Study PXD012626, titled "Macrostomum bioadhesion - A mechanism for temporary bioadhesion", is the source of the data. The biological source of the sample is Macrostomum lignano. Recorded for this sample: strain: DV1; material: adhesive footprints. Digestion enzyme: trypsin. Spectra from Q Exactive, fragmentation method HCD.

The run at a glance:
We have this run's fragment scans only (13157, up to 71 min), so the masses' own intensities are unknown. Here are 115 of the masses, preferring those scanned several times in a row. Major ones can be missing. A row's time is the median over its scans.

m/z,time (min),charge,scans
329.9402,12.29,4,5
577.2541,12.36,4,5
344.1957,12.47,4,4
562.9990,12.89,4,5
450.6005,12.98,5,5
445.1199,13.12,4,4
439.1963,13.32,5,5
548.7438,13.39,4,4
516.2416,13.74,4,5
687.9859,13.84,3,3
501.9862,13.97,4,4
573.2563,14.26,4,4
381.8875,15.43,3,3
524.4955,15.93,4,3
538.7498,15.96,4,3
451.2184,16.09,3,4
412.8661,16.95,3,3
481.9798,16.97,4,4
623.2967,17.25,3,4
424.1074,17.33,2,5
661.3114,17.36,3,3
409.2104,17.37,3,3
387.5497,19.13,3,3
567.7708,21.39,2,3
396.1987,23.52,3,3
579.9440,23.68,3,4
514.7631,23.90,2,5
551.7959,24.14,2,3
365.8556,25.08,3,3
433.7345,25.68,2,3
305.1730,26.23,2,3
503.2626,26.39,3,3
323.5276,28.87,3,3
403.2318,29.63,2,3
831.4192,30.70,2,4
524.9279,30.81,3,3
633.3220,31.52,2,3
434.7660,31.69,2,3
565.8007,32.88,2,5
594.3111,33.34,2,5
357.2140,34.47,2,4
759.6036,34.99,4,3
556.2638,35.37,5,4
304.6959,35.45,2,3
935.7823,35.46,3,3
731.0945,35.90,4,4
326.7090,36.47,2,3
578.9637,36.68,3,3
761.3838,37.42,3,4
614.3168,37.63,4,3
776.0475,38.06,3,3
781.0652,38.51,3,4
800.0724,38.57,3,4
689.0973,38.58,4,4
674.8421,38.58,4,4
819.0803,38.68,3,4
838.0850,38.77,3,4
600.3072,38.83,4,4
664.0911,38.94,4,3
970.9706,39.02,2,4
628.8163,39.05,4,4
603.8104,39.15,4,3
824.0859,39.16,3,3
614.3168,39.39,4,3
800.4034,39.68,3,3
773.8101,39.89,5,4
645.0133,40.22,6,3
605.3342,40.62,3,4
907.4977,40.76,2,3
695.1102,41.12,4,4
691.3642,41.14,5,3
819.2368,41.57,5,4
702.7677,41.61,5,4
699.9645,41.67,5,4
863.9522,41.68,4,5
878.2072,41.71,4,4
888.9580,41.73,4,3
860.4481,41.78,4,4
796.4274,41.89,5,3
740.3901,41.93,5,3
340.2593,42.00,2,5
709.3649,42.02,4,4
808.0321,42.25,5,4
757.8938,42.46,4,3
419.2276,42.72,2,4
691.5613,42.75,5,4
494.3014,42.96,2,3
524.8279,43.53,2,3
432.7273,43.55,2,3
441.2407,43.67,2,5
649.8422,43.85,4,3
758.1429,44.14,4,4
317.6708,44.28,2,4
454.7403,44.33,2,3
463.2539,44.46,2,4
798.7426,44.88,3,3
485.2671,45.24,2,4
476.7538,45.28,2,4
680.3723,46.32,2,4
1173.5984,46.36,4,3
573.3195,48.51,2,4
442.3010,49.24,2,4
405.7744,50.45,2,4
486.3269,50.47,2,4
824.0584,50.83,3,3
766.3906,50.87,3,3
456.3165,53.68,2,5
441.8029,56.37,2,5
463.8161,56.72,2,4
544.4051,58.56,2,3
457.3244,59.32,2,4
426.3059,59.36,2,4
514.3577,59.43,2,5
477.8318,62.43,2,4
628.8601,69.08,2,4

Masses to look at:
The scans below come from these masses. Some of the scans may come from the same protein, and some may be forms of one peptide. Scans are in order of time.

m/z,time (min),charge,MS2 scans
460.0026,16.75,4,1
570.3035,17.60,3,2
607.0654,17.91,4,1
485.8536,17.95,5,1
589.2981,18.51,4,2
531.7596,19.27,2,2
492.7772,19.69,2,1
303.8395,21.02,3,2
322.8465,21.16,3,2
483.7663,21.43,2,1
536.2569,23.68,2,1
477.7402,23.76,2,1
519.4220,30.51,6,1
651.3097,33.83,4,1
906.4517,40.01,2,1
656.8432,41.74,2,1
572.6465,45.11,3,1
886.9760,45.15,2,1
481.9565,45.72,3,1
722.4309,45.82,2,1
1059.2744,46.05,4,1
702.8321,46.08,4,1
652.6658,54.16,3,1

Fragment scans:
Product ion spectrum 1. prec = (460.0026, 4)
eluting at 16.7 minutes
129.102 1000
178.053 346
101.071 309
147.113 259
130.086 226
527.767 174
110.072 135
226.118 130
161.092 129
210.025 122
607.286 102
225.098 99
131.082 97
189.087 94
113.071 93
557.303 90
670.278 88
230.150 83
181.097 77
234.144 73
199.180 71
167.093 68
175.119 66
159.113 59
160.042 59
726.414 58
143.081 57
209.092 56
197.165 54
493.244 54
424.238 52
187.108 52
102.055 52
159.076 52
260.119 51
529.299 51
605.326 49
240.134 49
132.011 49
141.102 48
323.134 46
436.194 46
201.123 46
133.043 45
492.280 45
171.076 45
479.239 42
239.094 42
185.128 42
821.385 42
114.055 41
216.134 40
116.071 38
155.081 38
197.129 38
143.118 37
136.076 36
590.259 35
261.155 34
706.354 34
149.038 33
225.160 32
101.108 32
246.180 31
Candidate: KLIADNKPSAH(cam)GATAASK - doubtful
Ions assigned:
129.102 1000 y1-H2O
178.053 346 unassigned
101.071 309 unassigned
147.113 259 y1
130.086 226 y1-NH3
527.767 174 y11++
110.072 135 imm(H)
226.118 130 unassigned
161.092 129 unassigned
210.025 122 unassigned
607.286 102 unassigned
225.098 99 unassigned
131.082 97 unassigned
189.087 94 unassigned
113.071 93 unassigned
557.303 90 unassigned
670.278 88 unassigned
230.150 83 unassigned
181.097 77 unassigned
234.144 73 y2
199.180 71 unassigned
167.093 68 unassigned
175.119 66 unassigned
159.113 59 unassigned
160.042 59 unassigned
726.414 58 unassigned
143.081 57 unassigned
209.092 56 unassigned
197.165 54 unassigned
493.244 54 unassigned
424.238 52 unassigned
187.108 52 unassigned
102.055 52 unassigned
159.076 52 unassigned
260.119 51 unassigned
529.299 51 unassigned
605.326 49 y7
240.134 49 unassigned
132.011 49 unassigned
141.102 48 unassigned
323.134 46 unassigned
436.194 46 unassigned
201.123 46 unassigned
133.043 45 unassigned
492.280 45 unassigned
171.076 45 unassigned
479.239 42 y10++
239.094 42 unassigned
185.128 42 unassigned
821.385 42 unassigned
114.055 41 unassigned
216.134 40 y2-H2O
116.071 38 unassigned
155.081 38 unassigned
197.129 38 unassigned
143.118 37 unassigned
136.076 36 unassigned
590.259 35 unassigned
261.155 34 unassigned
706.354 34 y14++
149.038 33 unassigned
225.160 32 b2-NH3
101.108 32 a1
246.180 31 unassigned

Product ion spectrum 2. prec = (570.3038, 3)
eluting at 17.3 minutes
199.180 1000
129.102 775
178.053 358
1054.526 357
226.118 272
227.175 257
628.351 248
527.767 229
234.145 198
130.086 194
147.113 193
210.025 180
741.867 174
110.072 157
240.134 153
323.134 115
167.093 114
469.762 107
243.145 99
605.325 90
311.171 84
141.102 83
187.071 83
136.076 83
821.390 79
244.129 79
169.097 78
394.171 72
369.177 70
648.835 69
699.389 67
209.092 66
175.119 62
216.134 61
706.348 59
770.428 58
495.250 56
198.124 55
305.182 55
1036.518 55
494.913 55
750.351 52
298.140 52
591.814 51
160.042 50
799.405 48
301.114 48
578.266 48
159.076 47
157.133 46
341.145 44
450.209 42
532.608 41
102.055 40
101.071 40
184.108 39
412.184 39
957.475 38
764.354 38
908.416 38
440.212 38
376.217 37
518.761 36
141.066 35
Candidate: LIADNKPSAH(cam)GATAASK - leaning
Ions assigned:
199.180 1000 a2
129.102 775 y1-H2O
178.053 358 unassigned
1054.526 357 y11
226.118 272 int ATA-H2O
227.175 257 b2
628.351 248 unassigned
527.767 229 y11++
234.145 198 y2
130.086 194 y1-NH3
147.113 193 y1
210.025 180 unassigned
741.867 174 y15++
110.072 157 imm(H)
240.134 153 unassigned
323.134 115 unassigned
167.093 114 unassigned
469.762 107 unassigned
243.145 99 int NK
605.325 90 y7
311.171 84 unassigned
141.102 83 unassigned
187.071 83 int AD
136.076 83 unassigned
821.390 79 unassigned
244.129 79 int ATA
169.097 78 unassigned
394.171 72 unassigned
369.177 70 unassigned
648.835 69 y13++
699.389 67 unassigned
209.092 66 unassigned
175.119 62 unassigned
216.134 61 y2-H2O
706.348 59 y14++
770.428 58 unassigned
495.250 56 y15+++ isotope
198.124 55 unassigned
305.182 55 y3
1036.518 55 y11-H2O
494.913 55 y15+++
750.351 52 unassigned
298.140 52 unassigned
591.814 51 y12++
160.042 50 unassigned
799.405 48 y8
301.114 48 int ADN
578.266 48 int PSAH(cam)GA
159.076 47 int SA
157.133 46 unassigned
341.145 44 unassigned
450.209 42 int PSAH(cam)
532.608 41 y16+++
102.055 40 unassigned
101.071 40 unassigned
184.108 39 unassigned
412.184 39 unassigned
957.475 38 y10
764.354 38 unassigned
908.416 38 unassigned
440.212 38 unassigned
376.217 37 y4
518.761 36 y11-H2O++
141.066 35 int SA-H2O

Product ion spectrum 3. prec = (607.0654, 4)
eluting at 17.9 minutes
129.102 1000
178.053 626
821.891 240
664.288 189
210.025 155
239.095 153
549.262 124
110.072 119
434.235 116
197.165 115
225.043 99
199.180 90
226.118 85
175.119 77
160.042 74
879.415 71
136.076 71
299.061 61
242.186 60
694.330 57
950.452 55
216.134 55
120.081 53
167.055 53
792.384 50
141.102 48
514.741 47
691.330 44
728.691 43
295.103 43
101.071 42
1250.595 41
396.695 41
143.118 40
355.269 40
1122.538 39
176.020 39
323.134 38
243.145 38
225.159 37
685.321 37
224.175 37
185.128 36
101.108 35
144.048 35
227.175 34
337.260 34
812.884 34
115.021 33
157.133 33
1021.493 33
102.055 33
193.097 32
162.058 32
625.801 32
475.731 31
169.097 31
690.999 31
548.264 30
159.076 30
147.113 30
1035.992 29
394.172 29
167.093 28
Candidate: KLIADNKPSAHGATAASKDDATSR - confident
Ions assigned:
129.102 1000 unassigned
178.053 626 unassigned
821.891 240 y17++
664.288 189 y6
210.025 155 unassigned
239.095 153 unassigned
549.262 124 y5
110.072 119 imm(H)
434.235 116 y4
197.165 115 unassigned
225.043 99 unassigned
199.180 90 unassigned
226.118 85 unassigned
175.119 77 y1
160.042 74 unassigned
879.415 71 y8
136.076 71 unassigned
299.061 61 unassigned
242.186 60 b2
694.330 57 y14++
950.452 55 y9
216.134 55 unassigned
120.081 53 unassigned
167.055 53 unassigned
792.384 50 y7
141.102 48 unassigned
514.741 47 unassigned
691.330 44 y21+++ isotope
728.691 43 y22+++
295.103 43 unassigned
101.071 42 unassigned
1250.595 41 y13
396.695 41 y7++
143.118 40 unassigned
355.269 40 b3
1122.538 39 y11
176.020 39 unassigned
323.134 38 unassigned
243.145 38 unassigned
225.159 37 b2-NH3
685.321 37 y14-H2O++
224.175 37 b2-H2O
185.128 36 unassigned
101.108 35 a1
144.048 35 unassigned
227.175 34 unassigned
337.260 34 b3-H2O
812.884 34 y17-H2O++
115.021 33 unassigned
157.133 33 unassigned
1021.493 33 y10
102.055 33 unassigned
193.097 32 unassigned
162.058 32 unassigned
625.801 32 y13++
475.731 31 y9++
169.097 31 unassigned
690.999 31 y21+++
548.264 30 y17+++
159.076 30 unassigned
147.113 30 unassigned
1035.992 29 y21++
394.172 29 unassigned
167.093 28 unassigned

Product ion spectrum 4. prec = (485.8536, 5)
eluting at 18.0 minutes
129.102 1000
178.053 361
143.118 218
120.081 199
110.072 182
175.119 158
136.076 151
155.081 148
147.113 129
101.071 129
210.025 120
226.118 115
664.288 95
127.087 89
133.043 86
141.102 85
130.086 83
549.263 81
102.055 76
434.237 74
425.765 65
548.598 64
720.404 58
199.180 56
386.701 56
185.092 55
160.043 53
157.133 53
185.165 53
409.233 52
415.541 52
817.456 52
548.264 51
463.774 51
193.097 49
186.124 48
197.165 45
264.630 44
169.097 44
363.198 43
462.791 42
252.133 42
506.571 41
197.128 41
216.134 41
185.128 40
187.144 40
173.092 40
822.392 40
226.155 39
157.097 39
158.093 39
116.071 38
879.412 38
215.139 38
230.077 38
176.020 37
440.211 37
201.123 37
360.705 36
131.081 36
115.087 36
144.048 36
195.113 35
Same neutral mass as scan 3, at another charge and at about the same time. Shared peaks include that scan's y1, y4, y5, y6, y8 and y17+++.
Candidate: KLIADNKPSAHGATAASKDDATSR - fairly confident
Ions assigned:
129.102 1000 unassigned
178.053 361 unassigned
143.118 218 unassigned
120.081 199 unassigned
110.072 182 imm(H)
175.119 158 y1
136.076 151 unassigned
155.081 148 unassigned
147.113 129 unassigned
101.071 129 unassigned
210.025 120 unassigned
226.118 115 unassigned
664.288 95 y6
127.087 89 unassigned
133.043 86 unassigned
141.102 85 unassigned
130.086 83 unassigned
549.263 81 y5
102.055 76 unassigned
434.237 74 y4
425.765 65 unassigned
548.598 64 y17+++ isotope
720.404 58 unassigned
199.180 56 unassigned
386.701 56 unassigned
185.092 55 unassigned
160.043 53 unassigned
157.133 53 unassigned
185.165 53 unassigned
409.233 52 unassigned
415.541 52 unassigned
817.456 52 unassigned
548.264 51 y17+++
463.774 51 unassigned
193.097 49 unassigned
186.124 48 unassigned
197.165 45 unassigned
264.630 44 unassigned
169.097 44 unassigned
363.198 43 y3
462.791 42 unassigned
252.133 42 unassigned
506.571 41 unassigned
197.128 41 unassigned
216.134 41 unassigned
185.128 40 unassigned
187.144 40 unassigned
173.092 40 unassigned
822.392 40 unassigned
226.155 39 unassigned
157.097 39 unassigned
158.093 39 y1-NH3
116.071 38 unassigned
879.412 38 y8
215.139 38 unassigned
230.077 38 unassigned
176.020 37 unassigned
440.211 37 y8++
201.123 37 unassigned
360.705 36 unassigned
131.081 36 unassigned
115.087 36 unassigned
144.048 36 unassigned
195.113 35 unassigned

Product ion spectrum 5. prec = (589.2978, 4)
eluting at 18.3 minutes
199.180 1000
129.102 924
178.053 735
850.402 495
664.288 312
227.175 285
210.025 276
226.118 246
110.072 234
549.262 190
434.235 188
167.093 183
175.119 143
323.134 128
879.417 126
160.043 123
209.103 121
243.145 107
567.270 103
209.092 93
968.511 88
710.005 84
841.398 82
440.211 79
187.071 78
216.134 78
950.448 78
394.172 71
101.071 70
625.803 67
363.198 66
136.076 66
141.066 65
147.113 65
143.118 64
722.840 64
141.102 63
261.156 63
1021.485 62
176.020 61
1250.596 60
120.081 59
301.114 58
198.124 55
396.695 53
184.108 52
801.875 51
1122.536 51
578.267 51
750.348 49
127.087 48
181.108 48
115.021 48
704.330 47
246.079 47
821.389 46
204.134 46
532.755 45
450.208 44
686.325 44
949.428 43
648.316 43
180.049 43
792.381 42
Compared with scan 4, the neutral mass is about 71.07 Da lighter. Shared peaks include scan 4's y1, y3, y4, y5, y6, y8 and y8++.
Candidate: LIADNKPSAH(cam)GATAASKDDATSR - leaning
Ions assigned:
199.180 1000 a2
129.102 924 unassigned
178.053 735 unassigned
850.402 495 y17++
664.288 312 y6
227.175 285 b2
210.025 276 unassigned
226.118 246 unassigned
110.072 234 imm(H)
549.262 190 y5
434.235 188 y4
167.093 183 unassigned
175.119 143 y1
323.134 128 unassigned
879.417 126 y8
160.043 123 unassigned
209.103 121 unassigned
243.145 107 int NK
567.270 103 y17+++
209.092 93 unassigned
968.511 88 unassigned
710.005 84 y21+++
841.398 82 y17-H2O++
440.211 79 y8++
187.071 78 int AD
216.134 78 int SK
950.448 78 y9
394.172 71 unassigned
101.071 70 unassigned
625.803 67 y13++
363.198 66 y3
136.076 66 unassigned
141.066 65 unassigned
147.113 65 unassigned
143.118 64 unassigned
722.840 64 y14++
141.102 63 unassigned
261.156 63 unassigned
1021.485 62 y10
176.020 61 unassigned
1250.596 60 y13
120.081 59 unassigned
301.114 58 int ADN
198.124 55 int SK-H2O
396.695 53 y7++
184.108 52 unassigned
801.875 51 y16++
1122.536 51 y11
578.267 51 int PSAH(cam)GA
750.348 49 unassigned
127.087 48 unassigned
181.108 48 unassigned
115.021 48 unassigned
704.330 47 unassigned
246.079 47 unassigned
821.389 46 unassigned
204.134 46 unassigned
532.755 45 y21++++
450.208 44 int PSAH(cam)
686.325 44 y20+++
949.428 43 unassigned
648.316 43 unassigned
180.049 43 unassigned
792.381 42 y7

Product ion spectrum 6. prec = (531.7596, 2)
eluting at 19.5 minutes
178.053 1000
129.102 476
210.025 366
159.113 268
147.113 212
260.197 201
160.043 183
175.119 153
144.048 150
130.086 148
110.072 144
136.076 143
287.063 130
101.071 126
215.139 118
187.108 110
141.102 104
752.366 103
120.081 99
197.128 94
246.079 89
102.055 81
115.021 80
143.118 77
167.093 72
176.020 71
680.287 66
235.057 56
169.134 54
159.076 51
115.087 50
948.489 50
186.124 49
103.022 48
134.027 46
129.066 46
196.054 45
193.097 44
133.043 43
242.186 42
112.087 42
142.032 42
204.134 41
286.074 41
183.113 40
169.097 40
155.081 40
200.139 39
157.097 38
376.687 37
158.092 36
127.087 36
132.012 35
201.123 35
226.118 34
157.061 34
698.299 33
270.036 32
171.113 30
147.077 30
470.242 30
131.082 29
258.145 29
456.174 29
Candidate: unassigned

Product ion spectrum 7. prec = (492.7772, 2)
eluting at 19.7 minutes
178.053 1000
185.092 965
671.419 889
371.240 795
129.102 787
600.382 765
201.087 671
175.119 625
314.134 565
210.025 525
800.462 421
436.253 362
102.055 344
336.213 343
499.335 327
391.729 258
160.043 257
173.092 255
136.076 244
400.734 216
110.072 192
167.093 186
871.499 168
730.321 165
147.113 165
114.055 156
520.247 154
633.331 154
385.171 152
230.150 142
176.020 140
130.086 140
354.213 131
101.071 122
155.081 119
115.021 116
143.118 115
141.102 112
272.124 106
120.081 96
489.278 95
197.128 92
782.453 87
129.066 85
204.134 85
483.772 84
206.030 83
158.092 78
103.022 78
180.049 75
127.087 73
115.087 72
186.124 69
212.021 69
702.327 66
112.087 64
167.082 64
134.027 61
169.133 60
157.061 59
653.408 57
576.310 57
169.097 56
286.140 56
Candidate: (ac)-AAEATKPVR - confident
Ions assigned:
178.053 1000 unassigned
185.092 965 b2
671.419 889 y6
371.240 795 y3
129.102 787 unassigned
600.382 765 y5
201.087 671 int AE
175.119 625 y1
314.134 565 b3
210.025 525 unassigned
800.462 421 y7
436.253 362 y8++
102.055 344 imm(E)
336.213 343 y6++
499.335 327 y4
391.729 258 y7-H2O++
160.043 257 unassigned
173.092 255 int AT
136.076 244 unassigned
400.734 216 y7++
110.072 192 unassigned
167.093 186 unassigned
871.499 168 y8
730.321 165 unassigned
147.113 165 unassigned
114.055 156 b1
520.247 154 unassigned
633.331 154 unassigned
385.171 152 b4
230.150 142 int TK
176.020 140 unassigned
130.086 140 unassigned
354.213 131 y3-NH3
101.071 122 unassigned
155.081 119 int AT-H2O
115.021 116 unassigned
143.118 115 unassigned
141.102 112 unassigned
272.124 106 int AEA
120.081 96 unassigned
489.278 95 unassigned
197.128 92 int PV
782.453 87 y7-H2O
129.066 85 unassigned
204.134 85 unassigned
483.772 84 precursor-H2O++
206.030 83 unassigned
158.092 78 y1-NH3
103.022 78 unassigned
180.049 75 unassigned
127.087 73 unassigned
115.087 72 unassigned
186.124 69 unassigned
212.021 69 unassigned
702.327 66 unassigned
112.087 64 imm(R-NH3)
167.082 64 b2-H2O
134.027 61 unassigned
169.133 60 int PV-CO
157.061 59 unassigned
653.408 57 y6-H2O
576.310 57 unassigned
169.097 56 unassigned
286.140 56 a3

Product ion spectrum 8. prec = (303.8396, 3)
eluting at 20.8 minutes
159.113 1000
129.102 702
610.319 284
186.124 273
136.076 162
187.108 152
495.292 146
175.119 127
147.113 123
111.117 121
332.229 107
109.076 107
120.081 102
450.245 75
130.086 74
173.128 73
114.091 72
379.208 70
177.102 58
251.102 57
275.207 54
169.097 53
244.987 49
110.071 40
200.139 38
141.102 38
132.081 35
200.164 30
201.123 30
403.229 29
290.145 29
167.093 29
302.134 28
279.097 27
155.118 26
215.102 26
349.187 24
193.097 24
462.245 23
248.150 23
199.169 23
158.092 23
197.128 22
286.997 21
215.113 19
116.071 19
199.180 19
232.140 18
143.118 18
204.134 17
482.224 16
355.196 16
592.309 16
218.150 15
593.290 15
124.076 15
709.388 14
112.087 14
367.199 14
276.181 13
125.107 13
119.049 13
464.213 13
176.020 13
Candidate: LSVDYGKK - confident
Ions assigned:
159.113 1000 unassigned
129.102 702 y1-H2O
610.319 284 y5
186.124 273 unassigned
136.076 162 imm(Y)
187.108 152 unassigned
495.292 146 y4
175.119 127 unassigned
147.113 123 y1
111.117 121 unassigned
332.229 107 y3
109.076 107 unassigned
120.081 102 unassigned
450.245 75 unassigned
130.086 74 y1-NH3
173.128 73 a2
114.091 72 unassigned
379.208 70 unassigned
177.102 58 unassigned
251.102 57 unassigned
275.207 54 y2
169.097 53 unassigned
244.987 49 unassigned
110.071 40 unassigned
200.139 38 unassigned
141.102 38 unassigned
132.081 35 unassigned
200.164 30 unassigned
201.123 30 b2
403.229 29 unassigned
290.145 29 unassigned
167.093 29 unassigned
302.134 28 int SVD
279.097 27 unassigned
155.118 26 unassigned
215.102 26 unassigned
349.187 24 int YGK
193.097 24 unassigned
462.245 23 unassigned
248.150 23 y4++
199.169 23 unassigned
158.092 23 unassigned
197.128 22 unassigned
286.997 21 unassigned
215.113 19 unassigned
116.071 19 unassigned
199.180 19 unassigned
232.140 18 unassigned
143.118 18 unassigned
204.134 17 unassigned
482.224 16 unassigned
355.196 16 y6++
592.309 16 y5-H2O
218.150 15 unassigned
593.290 15 y5-NH3
124.076 15 unassigned
709.388 14 y6
112.087 14 unassigned
367.199 14 unassigned
276.181 13 unassigned
125.107 13 unassigned
119.049 13 unassigned
464.213 13 int DYGK
176.020 13 unassigned

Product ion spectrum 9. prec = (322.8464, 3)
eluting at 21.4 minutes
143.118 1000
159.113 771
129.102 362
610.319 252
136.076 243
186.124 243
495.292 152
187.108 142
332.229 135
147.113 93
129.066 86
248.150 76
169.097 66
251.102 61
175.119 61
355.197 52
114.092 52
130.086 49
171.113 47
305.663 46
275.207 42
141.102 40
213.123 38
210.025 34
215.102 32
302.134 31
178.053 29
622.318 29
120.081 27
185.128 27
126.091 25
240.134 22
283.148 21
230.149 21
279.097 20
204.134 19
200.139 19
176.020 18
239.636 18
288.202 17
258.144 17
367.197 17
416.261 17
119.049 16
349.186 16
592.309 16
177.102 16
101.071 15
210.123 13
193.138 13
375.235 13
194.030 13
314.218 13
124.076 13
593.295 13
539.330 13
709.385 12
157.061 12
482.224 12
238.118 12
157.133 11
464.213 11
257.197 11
Against scan 8, this peptide measures about 57.02 Da heavier. Shared peaks include scan 8's y1, y2, y3, y4, y4++, y5, y6 and y6++. Shifted by that mass: that scan's b2 to 258.144.
Candidate: (cam)-LSVDYGKK - fairly confident
Ions assigned:
143.118 1000 a1
159.113 771 int SV-CO
129.102 362 y1-H2O
610.319 252 y5
136.076 243 imm(Y)
186.124 243 int GK
495.292 152 y4
187.108 142 int SV
332.229 135 y3
147.113 93 y1
129.066 86 unassigned
248.150 76 y4++
169.097 66 int SV-H2O
251.102 61 int DY-CO
175.119 61 unassigned
355.197 52 y6++
114.092 52 unassigned
130.086 49 y1-NH3
171.113 47 b1
305.663 46 y5++
275.207 42 y2
141.102 40 unassigned
213.123 38 unassigned
210.025 34 unassigned
215.102 32 int VD
302.134 31 int SVD
178.053 29 unassigned
622.318 29 unassigned
120.081 27 unassigned
185.128 27 unassigned
126.091 25 unassigned
240.134 22 b2-H2O
283.148 21 unassigned
230.149 21 a2
279.097 20 int DY
204.134 19 unassigned
200.139 19 unassigned
176.020 18 unassigned
239.636 18 y4-NH3++
288.202 17 unassigned
258.144 17 b2
367.197 17 unassigned
416.261 17 unassigned
119.049 16 unassigned
349.186 16 int YGK
592.309 16 y5-H2O
177.102 16 unassigned
101.071 15 unassigned
210.123 13 unassigned
193.138 13 unassigned
375.235 13 unassigned
194.030 13 unassigned
314.218 13 y3-H2O
124.076 13 unassigned
593.295 13 y5-NH3
539.330 13 unassigned
709.385 12 y6
157.061 12 unassigned
482.224 12 unassigned
238.118 12 unassigned
157.133 11 unassigned
464.213 11 int DYGK
257.197 11 y2-H2O

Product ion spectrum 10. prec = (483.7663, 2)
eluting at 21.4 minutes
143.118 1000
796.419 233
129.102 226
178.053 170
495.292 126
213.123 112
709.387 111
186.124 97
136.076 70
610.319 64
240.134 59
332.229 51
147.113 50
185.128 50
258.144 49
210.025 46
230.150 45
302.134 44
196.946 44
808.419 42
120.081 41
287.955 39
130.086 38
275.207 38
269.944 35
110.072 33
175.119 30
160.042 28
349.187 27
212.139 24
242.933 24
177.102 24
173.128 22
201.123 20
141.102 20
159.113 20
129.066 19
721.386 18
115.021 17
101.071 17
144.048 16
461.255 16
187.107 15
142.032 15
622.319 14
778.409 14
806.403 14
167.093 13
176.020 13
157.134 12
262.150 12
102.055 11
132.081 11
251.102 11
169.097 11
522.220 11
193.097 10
Same neutral mass as scan 9, in a different charge state and at about the same time. Recurring here: scan 9's b2, y1, y2, y3, y4, y5 and y6.
Candidate: (cam)-LSVDYGKK - fairly confident
Ions assigned:
143.118 1000 a1
796.419 233 y7
129.102 226 y1-H2O
178.053 170 unassigned
495.292 126 y4
213.123 112 unassigned
709.387 111 y6
186.124 97 int GK
136.076 70 imm(Y)
610.319 64 y5
240.134 59 b2-H2O
332.229 51 y3
147.113 50 y1
185.128 50 unassigned
258.144 49 b2
210.025 46 unassigned
230.150 45 a2
302.134 44 int SVD
196.946 44 unassigned
808.419 42 unassigned
120.081 41 unassigned
287.955 39 unassigned
130.086 38 y1-NH3
275.207 38 y2
269.944 35 unassigned
110.072 33 unassigned
175.119 30 unassigned
160.042 28 unassigned
349.187 27 int YGK
212.139 24 unassigned
242.933 24 unassigned
177.102 24 unassigned
173.128 22 unassigned
201.123 20 unassigned
141.102 20 unassigned
159.113 20 int SV-CO
129.066 19 unassigned
721.386 18 unassigned
115.021 17 unassigned
101.071 17 unassigned
144.048 16 unassigned
461.255 16 unassigned
187.107 15 int SV
142.032 15 unassigned
622.319 14 unassigned
778.409 14 y7-H2O
806.403 14 unassigned
167.093 13 unassigned
176.020 13 unassigned
157.134 12 unassigned
262.150 12 unassigned
102.055 11 unassigned
132.081 11 unassigned
251.102 11 unassigned
169.097 11 int SV-H2O
522.220 11 unassigned
193.097 10 unassigned

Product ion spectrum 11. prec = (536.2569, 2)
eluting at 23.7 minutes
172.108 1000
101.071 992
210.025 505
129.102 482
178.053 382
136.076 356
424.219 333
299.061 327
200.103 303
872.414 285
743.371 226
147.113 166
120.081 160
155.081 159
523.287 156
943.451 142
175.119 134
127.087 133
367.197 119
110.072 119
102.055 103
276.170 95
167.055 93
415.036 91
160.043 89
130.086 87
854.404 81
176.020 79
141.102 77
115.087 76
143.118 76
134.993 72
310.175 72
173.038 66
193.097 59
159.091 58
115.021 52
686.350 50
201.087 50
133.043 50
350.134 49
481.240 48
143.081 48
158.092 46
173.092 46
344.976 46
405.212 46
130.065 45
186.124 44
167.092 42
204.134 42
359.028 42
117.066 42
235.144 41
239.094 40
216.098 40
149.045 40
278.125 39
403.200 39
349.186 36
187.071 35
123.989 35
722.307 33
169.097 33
Candidate: (cam)-AAEGYVGGYK - fairly confident
Ions assigned:
172.108 1000 a2
101.071 992 a1
210.025 505 unassigned
129.102 482 y1-H2O
178.053 382 unassigned
136.076 356 imm(Y)
424.219 333 y4
299.061 327 unassigned
200.103 303 b2
872.414 285 y8
743.371 226 y7
147.113 166 y1
120.081 160 unassigned
155.081 159 unassigned
523.287 156 y5
943.451 142 y9
175.119 134 unassigned
127.087 133 unassigned
367.197 119 y3
110.072 119 unassigned
102.055 103 imm(E)
276.170 95 unassigned
167.055 93 unassigned
415.036 91 unassigned
160.043 89 unassigned
130.086 87 y1-NH3
854.404 81 y8-H2O
176.020 79 unassigned
141.102 77 unassigned
115.087 76 unassigned
143.118 76 unassigned
134.993 72 unassigned
310.175 72 y2
173.038 66 unassigned
193.097 59 unassigned
159.091 58 unassigned
115.021 52 unassigned
686.350 50 y6
201.087 50 int AE
133.043 50 unassigned
350.134 49 int EGY
481.240 48 unassigned
143.081 48 unassigned
158.092 46 unassigned
173.092 46 int AE-CO
344.976 46 unassigned
405.212 46 unassigned
130.065 45 unassigned
186.124 44 unassigned
167.092 42 unassigned
204.134 42 unassigned
359.028 42 unassigned
117.066 42 unassigned
235.144 41 unassigned
239.094 40 unassigned
216.098 40 unassigned
149.045 40 unassigned
278.125 39 unassigned
403.200 39 unassigned
349.186 36 y3-H2O
187.071 35 int EG
123.989 35 unassigned
722.307 33 unassigned
169.097 33 unassigned

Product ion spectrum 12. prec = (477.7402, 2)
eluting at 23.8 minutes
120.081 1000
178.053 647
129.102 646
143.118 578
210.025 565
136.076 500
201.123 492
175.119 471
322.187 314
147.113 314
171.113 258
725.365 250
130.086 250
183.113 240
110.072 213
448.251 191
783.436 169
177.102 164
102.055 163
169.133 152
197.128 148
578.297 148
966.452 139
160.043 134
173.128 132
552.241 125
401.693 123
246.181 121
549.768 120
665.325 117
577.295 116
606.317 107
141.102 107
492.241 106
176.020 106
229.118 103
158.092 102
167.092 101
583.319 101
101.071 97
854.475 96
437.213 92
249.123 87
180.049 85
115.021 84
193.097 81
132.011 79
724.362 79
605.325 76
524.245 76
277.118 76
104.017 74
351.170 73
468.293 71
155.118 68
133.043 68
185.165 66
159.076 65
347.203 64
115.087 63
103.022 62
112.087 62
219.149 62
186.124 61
Candidate: not identified

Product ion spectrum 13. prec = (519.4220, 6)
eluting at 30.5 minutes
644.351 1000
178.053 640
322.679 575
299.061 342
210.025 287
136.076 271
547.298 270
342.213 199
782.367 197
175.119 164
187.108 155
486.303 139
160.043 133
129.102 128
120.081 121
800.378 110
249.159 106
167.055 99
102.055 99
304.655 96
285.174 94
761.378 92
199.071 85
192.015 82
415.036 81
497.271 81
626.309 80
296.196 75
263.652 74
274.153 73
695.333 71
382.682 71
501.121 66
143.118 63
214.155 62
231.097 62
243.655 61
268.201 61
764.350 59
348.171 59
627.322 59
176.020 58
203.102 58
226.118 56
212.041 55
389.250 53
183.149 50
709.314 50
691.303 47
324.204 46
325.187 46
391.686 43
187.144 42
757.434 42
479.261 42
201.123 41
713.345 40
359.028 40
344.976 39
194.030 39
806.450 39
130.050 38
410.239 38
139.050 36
Candidate: no reliable match

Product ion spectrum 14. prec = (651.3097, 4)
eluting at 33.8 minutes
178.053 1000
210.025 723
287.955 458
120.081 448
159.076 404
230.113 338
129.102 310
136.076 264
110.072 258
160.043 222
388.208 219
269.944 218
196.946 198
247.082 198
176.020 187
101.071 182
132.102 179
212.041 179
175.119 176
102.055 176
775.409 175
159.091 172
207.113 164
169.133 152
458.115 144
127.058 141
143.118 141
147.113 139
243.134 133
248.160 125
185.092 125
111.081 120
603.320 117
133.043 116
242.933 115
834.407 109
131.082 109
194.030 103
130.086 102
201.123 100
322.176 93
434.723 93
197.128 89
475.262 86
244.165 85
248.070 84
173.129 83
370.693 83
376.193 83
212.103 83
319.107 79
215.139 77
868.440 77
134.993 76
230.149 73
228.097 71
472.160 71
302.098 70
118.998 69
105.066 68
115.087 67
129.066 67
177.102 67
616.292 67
Candidate: TGAAC(cam)SAFGNVHVVTFDGAHQVGGSR - fairly confident
Ions assigned:
178.053 1000 unassigned
210.025 723 unassigned
287.955 458 unassigned
120.081 448 imm(F)
159.076 404 b2
230.113 338 b3
129.102 310 unassigned
136.076 264 unassigned
110.072 258 imm(H)
160.043 222 unassigned
388.208 219 unassigned
269.944 218 unassigned
196.946 198 unassigned
247.082 198 unassigned
176.020 187 unassigned
101.071 182 imm(Q)
132.102 179 unassigned
212.041 179 unassigned
175.119 176 y1
102.055 176 unassigned
775.409 175 unassigned
159.091 172 unassigned
207.113 164 unassigned
169.133 152 unassigned
458.115 144 unassigned
127.058 141 unassigned
143.118 141 unassigned
147.113 139 unassigned
243.134 133 unassigned
248.160 125 unassigned
185.092 125 unassigned
111.081 120 unassigned
603.320 117 y6
133.043 116 imm(C(cam))
242.933 115 unassigned
834.407 109 unassigned
131.082 109 a2
194.030 103 unassigned
130.086 102 unassigned
201.123 100 unassigned
322.176 93 unassigned
434.723 93 y9++
197.128 89 unassigned
475.262 86 y5
244.165 85 unassigned
248.070 84 unassigned
173.129 83 unassigned
370.693 83 y7++
376.193 83 y4
212.103 83 b3-H2O
319.107 79 int AC(cam)S
215.139 77 unassigned
868.440 77 y9
134.993 76 unassigned
230.149 73 unassigned
228.097 71 unassigned
472.160 71 unassigned
302.098 70 unassigned
118.998 69 unassigned
105.066 68 unassigned
115.087 67 unassigned
129.066 67 unassigned
177.102 67 unassigned
616.292 67 y12++

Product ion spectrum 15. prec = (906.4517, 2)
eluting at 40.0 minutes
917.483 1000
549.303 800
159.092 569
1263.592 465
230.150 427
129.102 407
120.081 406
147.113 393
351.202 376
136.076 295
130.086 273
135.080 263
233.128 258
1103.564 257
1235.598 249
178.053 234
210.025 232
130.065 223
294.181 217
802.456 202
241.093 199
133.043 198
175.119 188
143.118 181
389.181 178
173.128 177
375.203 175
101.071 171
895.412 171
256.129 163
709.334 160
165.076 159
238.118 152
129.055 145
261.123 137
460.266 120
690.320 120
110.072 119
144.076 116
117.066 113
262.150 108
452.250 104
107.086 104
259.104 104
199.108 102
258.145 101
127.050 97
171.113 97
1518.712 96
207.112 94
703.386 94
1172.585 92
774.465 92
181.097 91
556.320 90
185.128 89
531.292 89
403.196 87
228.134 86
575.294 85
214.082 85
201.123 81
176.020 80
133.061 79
Candidate: (cam)-RTIQFVDWC(cam)PTGFK - tentative
Ions assigned:
917.483 1000 b7
549.303 800 y5
159.092 569 imm(W)
1263.592 465 b9
230.150 427 unassigned
129.102 407 y1-H2O
120.081 406 imm(F)
147.113 393 y1
351.202 376 y3
136.076 295 unassigned
130.086 273 y1-NH3
135.080 263 unassigned
233.128 258 unassigned
1103.564 257 b8
1235.598 249 a9
178.053 234 unassigned
210.025 232 unassigned
130.065 223 unassigned
294.181 217 y2
802.456 202 b6
241.093 199 unassigned
133.043 198 imm(C(cam))
175.119 188 unassigned
143.118 181 unassigned
389.181 178 unassigned
173.128 177 unassigned
375.203 175 int QFV
101.071 171 imm(Q)
895.412 171 y7
256.129 163 int PTG
709.334 160 y6
165.076 159 unassigned
238.118 152 int PTG-H2O
129.055 145 unassigned
261.123 137 unassigned
460.266 120 unassigned
690.320 120 unassigned
110.072 119 unassigned
144.076 116 unassigned
117.066 113 unassigned
262.150 108 unassigned
452.250 104 y4
107.086 104 unassigned
259.104 104 unassigned
199.108 102 int PT
258.145 101 unassigned
127.050 97 unassigned
171.113 97 int PT-CO
1518.712 96 b12
207.112 94 unassigned
703.386 94 b5
1172.585 92 unassigned
774.465 92 a6
181.097 91 int PT-H2O
556.320 90 b4
185.128 89 unassigned
531.292 89 y5-H2O
403.196 87 int PTGF
228.134 86 unassigned
575.294 85 unassigned
214.082 85 unassigned
201.123 81 unassigned
176.020 80 unassigned
133.061 79 unassigned

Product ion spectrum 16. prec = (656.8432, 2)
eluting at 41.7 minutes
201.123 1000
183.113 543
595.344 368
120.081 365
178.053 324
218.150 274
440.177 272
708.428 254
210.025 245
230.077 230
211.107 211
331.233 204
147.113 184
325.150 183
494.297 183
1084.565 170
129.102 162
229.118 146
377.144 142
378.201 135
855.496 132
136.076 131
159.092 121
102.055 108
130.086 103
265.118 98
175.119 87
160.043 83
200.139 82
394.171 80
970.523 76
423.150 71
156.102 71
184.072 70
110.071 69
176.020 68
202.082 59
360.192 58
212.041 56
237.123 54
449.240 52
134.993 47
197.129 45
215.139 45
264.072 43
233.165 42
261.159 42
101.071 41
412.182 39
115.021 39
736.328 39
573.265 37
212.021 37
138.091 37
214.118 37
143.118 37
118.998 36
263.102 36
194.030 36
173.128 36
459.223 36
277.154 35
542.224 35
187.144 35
Candidate: EVNDFITYLAK - confident
Ions assigned:
201.123 1000 a2
183.113 543 unassigned
595.344 368 y5
120.081 365 imm(F)
178.053 324 unassigned
218.150 274 y2
440.177 272 b4-H2O
708.428 254 y6
210.025 245 unassigned
230.077 230 int ND
211.107 211 b2-H2O
331.233 204 y3
147.113 184 y1
325.150 183 b3-H2O
494.297 183 y4
1084.565 170 y9
129.102 162 y1-H2O
229.118 146 b2
377.144 142 int NDF
378.201 135 int ITY
855.496 132 y7
136.076 131 imm(Y)
159.092 121 unassigned
102.055 108 a1
130.086 103 y1-NH3
265.118 98 int TY
175.119 87 unassigned
160.043 83 unassigned
200.139 82 y2-H2O
394.171 80 unassigned
970.523 76 y8
423.150 71 unassigned
156.102 71 unassigned
184.072 70 unassigned
110.071 69 unassigned
176.020 68 unassigned
202.082 59 int ND-CO
360.192 58 int ITY-H2O
212.041 56 unassigned
237.123 54 int TY-CO
449.240 52 int TYLA
134.993 47 unassigned
197.129 45 int IT-H2O
215.139 45 int IT
264.072 43 unassigned
233.165 42 int FI-CO
261.159 42 int FI
101.071 41 unassigned
412.182 39 unassigned
115.021 39 unassigned
736.328 39 unassigned
573.265 37 unassigned
212.021 37 unassigned
138.091 37 unassigned
214.118 37 int VN
143.118 37 unassigned
118.998 36 unassigned
263.102 36 int DF
194.030 36 unassigned
173.128 36 unassigned
459.223 36 unassigned
277.154 35 int YL
542.224 35 unassigned
187.144 35 int IT-CO

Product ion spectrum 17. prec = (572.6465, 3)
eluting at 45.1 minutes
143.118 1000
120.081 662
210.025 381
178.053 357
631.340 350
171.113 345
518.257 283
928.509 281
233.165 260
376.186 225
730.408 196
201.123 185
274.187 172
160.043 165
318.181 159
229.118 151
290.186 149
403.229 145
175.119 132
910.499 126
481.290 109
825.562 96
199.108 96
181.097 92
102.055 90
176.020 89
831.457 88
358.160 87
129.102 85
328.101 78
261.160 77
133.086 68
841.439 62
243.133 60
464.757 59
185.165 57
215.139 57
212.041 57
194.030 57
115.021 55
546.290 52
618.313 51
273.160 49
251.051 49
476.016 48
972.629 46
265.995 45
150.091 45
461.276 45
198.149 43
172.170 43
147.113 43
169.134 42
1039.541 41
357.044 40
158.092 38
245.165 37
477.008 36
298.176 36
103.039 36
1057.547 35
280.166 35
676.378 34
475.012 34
Candidate: AVFIDLEPTVIDEVR - confident
Ions assigned:
143.118 1000 a2
120.081 662 imm(F)
210.025 381 unassigned
178.053 357 unassigned
631.340 350 y5
171.113 345 b2
518.257 283 y4
928.509 281 y8
233.165 260 int FI-CO
376.186 225 int FID
730.408 196 y6
201.123 185 int TV
274.187 172 y2
160.043 165 unassigned
318.181 159 b3
229.118 151 int ID
290.186 149 a3
403.229 145 y3
175.119 132 y1
910.499 126 y8-H2O
481.290 109 unassigned
825.562 96 unassigned
199.108 96 int PT
181.097 92 int PT-H2O
102.055 90 imm(E)
176.020 89 unassigned
831.457 88 y7
358.160 87 int DLE
129.102 85 unassigned
328.101 78 unassigned
261.160 77 int FI
133.086 68 unassigned
841.439 62 unassigned
243.133 60 int LE
464.757 59 y8++
185.165 57 unassigned
215.139 57 int LE-CO
212.041 57 unassigned
194.030 57 unassigned
115.021 55 unassigned
546.290 52 b5
618.313 51 unassigned
273.160 49 unassigned
251.051 49 unassigned
476.016 48 unassigned
972.629 46 unassigned
265.995 45 unassigned
150.091 45 unassigned
461.276 45 unassigned
198.149 43 unassigned
172.170 43 unassigned
147.113 43 unassigned
169.134 42 unassigned
1039.541 41 y9-H2O
357.044 40 unassigned
158.092 38 y1-NH3
245.165 37 unassigned
477.008 36 unassigned
298.176 36 int PTV
103.039 36 unassigned
1057.547 35 y9
280.166 35 int PTV-H2O
676.378 34 unassigned
475.012 34 unassigned

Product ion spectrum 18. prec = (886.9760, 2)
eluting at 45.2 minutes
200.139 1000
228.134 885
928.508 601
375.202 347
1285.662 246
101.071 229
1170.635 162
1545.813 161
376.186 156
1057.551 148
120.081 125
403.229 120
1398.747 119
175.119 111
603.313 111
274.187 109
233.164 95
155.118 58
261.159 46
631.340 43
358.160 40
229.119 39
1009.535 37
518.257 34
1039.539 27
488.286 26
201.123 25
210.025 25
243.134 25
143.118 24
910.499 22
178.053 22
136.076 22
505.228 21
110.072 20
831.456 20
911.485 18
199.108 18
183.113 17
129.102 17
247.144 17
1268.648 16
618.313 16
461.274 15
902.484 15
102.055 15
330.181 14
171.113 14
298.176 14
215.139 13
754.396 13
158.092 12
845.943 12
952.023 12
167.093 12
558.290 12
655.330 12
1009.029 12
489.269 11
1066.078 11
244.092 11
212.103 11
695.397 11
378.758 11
Compared with scan 17, the neutral mass is about 57.02 Da heavier. Shared peaks include that scan's y1, y2, y3, y4, y5, y7, y8 and y9. Moved by the same mass: scan 17's b2 to 228.134, b3 to 375.202, b5 to 603.313.
Candidate: (cam)-AVFIDLEPTVIDEVR - leaning
Ions assigned:
200.139 1000 a2
228.134 885 b2
928.508 601 y8
375.202 347 b3
1285.662 246 y11
101.071 229 a1
1170.635 162 y10
1545.813 161 y13
376.186 156 int FID
1057.551 148 y9
120.081 125 imm(F)
403.229 120 y3
1398.747 119 y12
175.119 111 y1
603.313 111 b5
274.187 109 y2
233.164 95 int FI-CO
155.118 58 unassigned
261.159 46 int FI
631.340 43 y5
358.160 40 int DLE
229.119 39 int ID
1009.535 37 unassigned
518.257 34 y4
1039.539 27 y9-H2O
488.286 26 b4
201.123 25 int TV
210.025 25 unassigned
243.134 25 int LE
143.118 24 unassigned
910.499 22 y8-H2O
178.053 22 unassigned
136.076 22 unassigned
505.228 21 unassigned
110.072 20 unassigned
831.456 20 y7
911.485 18 y8-NH3
199.108 18 int PT
183.113 17 int TV-H2O
129.102 17 unassigned
247.144 17 int VF
1268.648 16 unassigned
618.313 16 unassigned
461.274 15 unassigned
902.484 15 unassigned
102.055 15 imm(E)
330.181 14 unassigned
171.113 14 int PT-CO
298.176 14 int PTV
215.139 13 int LE-CO
754.396 13 unassigned
158.092 12 y1-NH3
845.943 12 unassigned
952.023 12 unassigned
167.093 12 unassigned
558.290 12 unassigned
655.330 12 int PTVIDE
1009.029 12 unassigned
489.269 11 int FIDL
1066.078 11 unassigned
244.092 11 unassigned
212.103 11 unassigned
695.397 11 unassigned
378.758 11 unassigned

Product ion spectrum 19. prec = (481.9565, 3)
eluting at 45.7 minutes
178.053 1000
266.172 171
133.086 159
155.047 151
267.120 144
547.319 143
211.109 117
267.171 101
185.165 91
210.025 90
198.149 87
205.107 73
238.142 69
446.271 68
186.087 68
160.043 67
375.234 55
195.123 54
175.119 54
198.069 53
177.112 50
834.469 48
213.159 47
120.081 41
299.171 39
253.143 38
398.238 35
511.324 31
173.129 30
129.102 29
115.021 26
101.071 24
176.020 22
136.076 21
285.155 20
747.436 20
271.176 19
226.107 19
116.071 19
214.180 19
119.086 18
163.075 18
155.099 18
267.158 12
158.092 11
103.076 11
Candidate: LVGQIVSSITASLR - confident
Ions assigned:
178.053 1000 unassigned
266.172 171 unassigned
133.086 159 unassigned
155.047 151 unassigned
267.120 144 unassigned
547.319 143 y5
211.109 117 unassigned
267.171 101 unassigned
185.165 91 a2
210.025 90 unassigned
198.149 87 unassigned
205.107 73 unassigned
238.142 69 unassigned
446.271 68 y4
186.087 68 unassigned
160.043 67 unassigned
375.234 55 y3
195.123 54 unassigned
175.119 54 y1
198.069 53 unassigned
177.112 50 unassigned
834.469 48 y8
213.159 47 b2
120.081 41 unassigned
299.171 39 unassigned
253.143 38 unassigned
398.238 35 b4
511.324 31 b5
173.129 30 unassigned
129.102 29 unassigned
115.021 26 unassigned
101.071 24 imm(Q)
176.020 22 unassigned
136.076 21 unassigned
285.155 20 unassigned
747.436 20 y7
271.176 19 y2-NH3
226.107 19 unassigned
116.071 19 unassigned
214.180 19 unassigned
119.086 18 unassigned
163.075 18 unassigned
155.099 18 unassigned
267.158 12 unassigned
158.092 11 y1-NH3
103.076 11 unassigned

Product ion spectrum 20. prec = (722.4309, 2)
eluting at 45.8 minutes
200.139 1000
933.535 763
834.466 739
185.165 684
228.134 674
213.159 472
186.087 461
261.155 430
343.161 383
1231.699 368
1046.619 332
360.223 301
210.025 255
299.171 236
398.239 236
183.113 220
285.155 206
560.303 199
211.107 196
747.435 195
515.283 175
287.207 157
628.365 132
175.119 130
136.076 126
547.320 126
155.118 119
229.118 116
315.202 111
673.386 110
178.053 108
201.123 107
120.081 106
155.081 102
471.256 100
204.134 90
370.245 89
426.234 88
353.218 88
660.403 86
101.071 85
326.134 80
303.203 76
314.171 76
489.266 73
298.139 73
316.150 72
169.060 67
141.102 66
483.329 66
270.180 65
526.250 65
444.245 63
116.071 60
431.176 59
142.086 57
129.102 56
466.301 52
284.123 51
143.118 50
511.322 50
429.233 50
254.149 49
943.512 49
Same neutral mass as scan 19, at another charge and at about the same time. Recurring here: scan 19's b2, b4, b5, y1, y5, y7 and y8.
Candidate: LVGQIVSSITASLR - confident
Ions assigned:
200.139 1000 unassigned
933.535 763 y9
834.466 739 y8
185.165 684 a2
228.134 674 unassigned
213.159 472 b2
186.087 461 unassigned
261.155 430 unassigned
343.161 383 unassigned
1231.699 368 y12
1046.619 332 y10
360.223 301 unassigned
210.025 255 unassigned
299.171 236 int GQI
398.239 236 b4
183.113 220 unassigned
285.155 206 int VGQ
560.303 199 unassigned
211.107 196 unassigned
747.435 195 y7
515.283 175 unassigned
287.207 157 unassigned
628.365 132 unassigned
175.119 130 y1
136.076 126 unassigned
547.320 126 y5
155.118 119 unassigned
229.118 116 unassigned
315.202 111 unassigned
673.386 110 unassigned
178.053 108 unassigned
201.123 107 unassigned
120.081 106 unassigned
155.081 102 unassigned
471.256 100 unassigned
204.134 90 unassigned
370.245 89 a4
426.234 88 unassigned
353.218 88 unassigned
660.403 86 y6
101.071 85 imm(Q)
326.134 80 unassigned
303.203 76 unassigned
314.171 76 unassigned
489.266 73 unassigned
298.139 73 unassigned
316.150 72 unassigned
169.060 67 unassigned
141.102 66 unassigned
483.329 66 a5
270.180 65 b3
526.250 65 unassigned
444.245 63 unassigned
116.071 60 unassigned
431.176 59 unassigned
142.086 57 unassigned
129.102 56 unassigned
466.301 52 unassigned
284.123 51 unassigned
143.118 50 unassigned
511.322 50 b5
429.233 50 unassigned
254.149 49 unassigned
943.512 49 unassigned

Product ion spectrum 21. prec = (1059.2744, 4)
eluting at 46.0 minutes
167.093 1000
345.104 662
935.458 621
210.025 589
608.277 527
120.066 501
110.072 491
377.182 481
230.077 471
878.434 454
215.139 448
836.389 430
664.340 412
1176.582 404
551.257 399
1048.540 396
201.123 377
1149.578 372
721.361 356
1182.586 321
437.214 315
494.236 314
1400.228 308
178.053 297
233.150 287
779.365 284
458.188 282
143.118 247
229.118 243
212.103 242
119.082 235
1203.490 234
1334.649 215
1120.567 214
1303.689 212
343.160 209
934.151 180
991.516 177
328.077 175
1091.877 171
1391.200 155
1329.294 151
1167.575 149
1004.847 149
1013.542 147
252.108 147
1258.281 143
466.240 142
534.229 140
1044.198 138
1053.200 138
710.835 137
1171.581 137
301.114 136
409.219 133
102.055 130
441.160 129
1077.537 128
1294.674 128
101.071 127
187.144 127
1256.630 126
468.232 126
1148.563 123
Candidate: unidentified

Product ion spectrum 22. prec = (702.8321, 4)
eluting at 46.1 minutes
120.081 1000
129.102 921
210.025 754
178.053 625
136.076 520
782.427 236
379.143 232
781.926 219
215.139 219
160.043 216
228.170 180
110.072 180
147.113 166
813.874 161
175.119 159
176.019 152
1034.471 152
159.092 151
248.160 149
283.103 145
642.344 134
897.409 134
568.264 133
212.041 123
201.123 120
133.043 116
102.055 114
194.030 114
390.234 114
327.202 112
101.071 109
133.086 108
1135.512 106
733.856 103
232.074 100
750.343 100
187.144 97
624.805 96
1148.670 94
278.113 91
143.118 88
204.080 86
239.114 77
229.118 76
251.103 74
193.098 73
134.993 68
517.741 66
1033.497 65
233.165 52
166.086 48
Candidate: LKGDLDYNNFC(cam)AFITHFC(cam)AEAATK at M+2 - confident
Ions assigned:
120.081 1000 imm(F)
129.102 921 y1-H2O
210.025 754 unassigned
178.053 625 unassigned
136.076 520 imm(Y)
782.427 236 unassigned
379.143 232 int FC(cam)A
781.926 219 unassigned
215.139 219 unassigned
160.043 216 unassigned
228.170 180 unassigned
110.072 180 imm(H)
147.113 166 y1
813.874 161 y14++
175.119 159 unassigned
176.019 152 unassigned
1034.471 152 y9
159.092 151 unassigned
248.160 149 y2
283.103 145 unassigned
642.344 134 b6
897.409 134 y8
568.264 133 y10++
212.041 123 unassigned
201.123 120 unassigned
133.043 116 imm(C(cam))
102.055 114 imm(E)
194.030 114 unassigned
390.234 114 y4
327.202 112 unassigned
101.071 109 unassigned
133.086 108 unassigned
1135.512 106 y10
733.856 103 y13++
232.074 100 unassigned
750.343 100 y7
187.144 97 unassigned
624.805 96 y11++
1148.670 94 unassigned
278.113 91 unassigned
143.118 88 unassigned
204.080 86 unassigned
239.114 77 unassigned
229.118 76 unassigned
251.103 74 unassigned
193.098 73 unassigned
134.993 68 unassigned
517.741 66 y9++
1033.497 65 b9
233.165 52 unassigned
166.086 48 unassigned

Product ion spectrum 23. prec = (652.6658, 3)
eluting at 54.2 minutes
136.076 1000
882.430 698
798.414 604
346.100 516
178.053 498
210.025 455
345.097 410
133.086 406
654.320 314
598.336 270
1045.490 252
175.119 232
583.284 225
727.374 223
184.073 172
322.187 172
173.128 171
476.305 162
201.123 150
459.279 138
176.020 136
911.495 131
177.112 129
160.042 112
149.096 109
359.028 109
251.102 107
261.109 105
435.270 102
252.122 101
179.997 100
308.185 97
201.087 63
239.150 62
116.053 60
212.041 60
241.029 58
Candidate: VRPDDAIDYLAEYLFR - confident
Ions assigned:
136.076 1000 imm(Y)
882.430 698 b8
798.414 604 y6
346.100 516 unassigned
178.053 498 unassigned
210.025 455 unassigned
345.097 410 unassigned
133.086 406 unassigned
654.320 314 b6
598.336 270 y4
1045.490 252 b9
175.119 232 y1
583.284 225 b5
727.374 223 y5
184.073 172 unassigned
322.187 172 y2
173.128 171 unassigned
476.305 162 unassigned
201.123 150 unassigned
459.279 138 unassigned
176.020 136 unassigned
911.495 131 y7
177.112 129 unassigned
160.042 112 unassigned
149.096 109 unassigned
359.028 109 unassigned
251.102 107 unassigned
261.109 105 unassigned
435.270 102 y3
252.122 101 unassigned
179.997 100 unassigned
308.185 97 unassigned
201.087 63 int AE
239.150 62 b2-NH3
116.053 60 unassigned
212.041 60 unassigned
241.029 58 unassigned

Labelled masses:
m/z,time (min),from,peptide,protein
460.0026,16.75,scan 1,KLIADNKPSAH(cam)GATAASK (only a guess),"Tubulin polymerization-promoting protein family member 3 (A0A1I8GFU7), if the peptide is right"
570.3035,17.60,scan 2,LIADNKPSAH(cam)GATAASK (uncertain),"Tubulin polymerization-promoting protein family member 3 (A0A1I8GFU7), if the peptide is right"
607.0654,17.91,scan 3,KLIADNKPSAHGATAASKDDATSR,Tubulin polymerization-promoting protein family member 3 (A0A1I8GFU7)
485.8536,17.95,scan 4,KLIADNKPSAHGATAASKDDATSR,Tubulin polymerization-promoting protein family member 3 (A0A1I8GFU7)
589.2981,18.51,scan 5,LIADNKPSAH(cam)GATAASKDDATSR (uncertain),"Tubulin polymerization-promoting protein family member 3 (A0A1I8GFU7), if the peptide is right"
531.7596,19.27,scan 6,unassigned,-
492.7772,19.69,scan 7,(ac)-AAEATKPVR,Adenylate kinase 7 (A0A267EVK4)
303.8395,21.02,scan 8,LSVDYGKK,Tubulin alpha chain (A0A267EEU7)
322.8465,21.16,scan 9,(cam)-LSVDYGKK,Tubulin alpha chain (A0A267EEU7)
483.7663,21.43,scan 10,(cam)-LSVDYGKK,Tubulin alpha chain (A0A267EEU7)
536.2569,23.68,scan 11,(cam)-AAEGYVGGYK,Tubulin polymerization-promoting protein family member 3 (A0A1I8GFU7)
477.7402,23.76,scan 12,unassigned,-
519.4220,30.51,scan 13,unassigned,-
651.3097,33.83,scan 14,TGAAC(cam)SAFGNVHVVTFDGAHQVGGSR,Uncharacterized protein (A0A267DXT7)
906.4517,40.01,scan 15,(cam)-RTIQFVDWC(cam)PTGFK (only a guess),"Tubulin alpha chain (A0A267EEU7), if the peptide is right"
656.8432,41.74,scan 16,EVNDFITYLAK,Uncharacterized protein (A0A267GML3)
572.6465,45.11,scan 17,AVFIDLEPTVIDEVR,a variant or close relative of Tubulin alpha chain (A0A267EEU7)
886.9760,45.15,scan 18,(cam)-AVFIDLEPTVIDEVR (uncertain),"a variant or close relative of Tubulin alpha chain (A0A267EEU7), if the peptide is right"
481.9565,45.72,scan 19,LVGQIVSSITASLR,a variant or close relative of Tubulin alpha chain (A0A267EEU7)
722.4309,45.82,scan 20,LVGQIVSSITASLR,a variant or close relative of Tubulin alpha chain (A0A267EEU7)
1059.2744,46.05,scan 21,unassigned,-
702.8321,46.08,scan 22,LKGDLDYNNFC(cam)AFITHFC(cam)AEAATK at M+2,Tubulin polymerization-promoting protein family member 3 (A0A1I8GFU7)
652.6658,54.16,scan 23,VRPDDAIDYLAEYLFR,Adenylate kinase 7 (A0A267EVK4)

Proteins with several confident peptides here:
- Scans 3, 4, 11 and 22: 3 peptides of Tubulin polymerization-promoting protein family member 3 (A0A1I8GFU7). These scans cover residues 466-489, 504-527 and 563-572 of its 580 residues. Scans 1, 2 and 5 may belong here too.
- Scans 7 and 23: 2 peptides of Adenylate kinase 7 (BOX15_Mlig018534g2, A0A267EVK4). These scans cover residues 2-10 and 682-697 of its 703 residues.
- Scans 8, 9, 10, 17, 19 and 20: 3 peptides of Tubulin alpha chain (BOX15_Mlig020414g1, A0A267EEU7) or of its close relatives. Scans 15 and 18 may belong here too.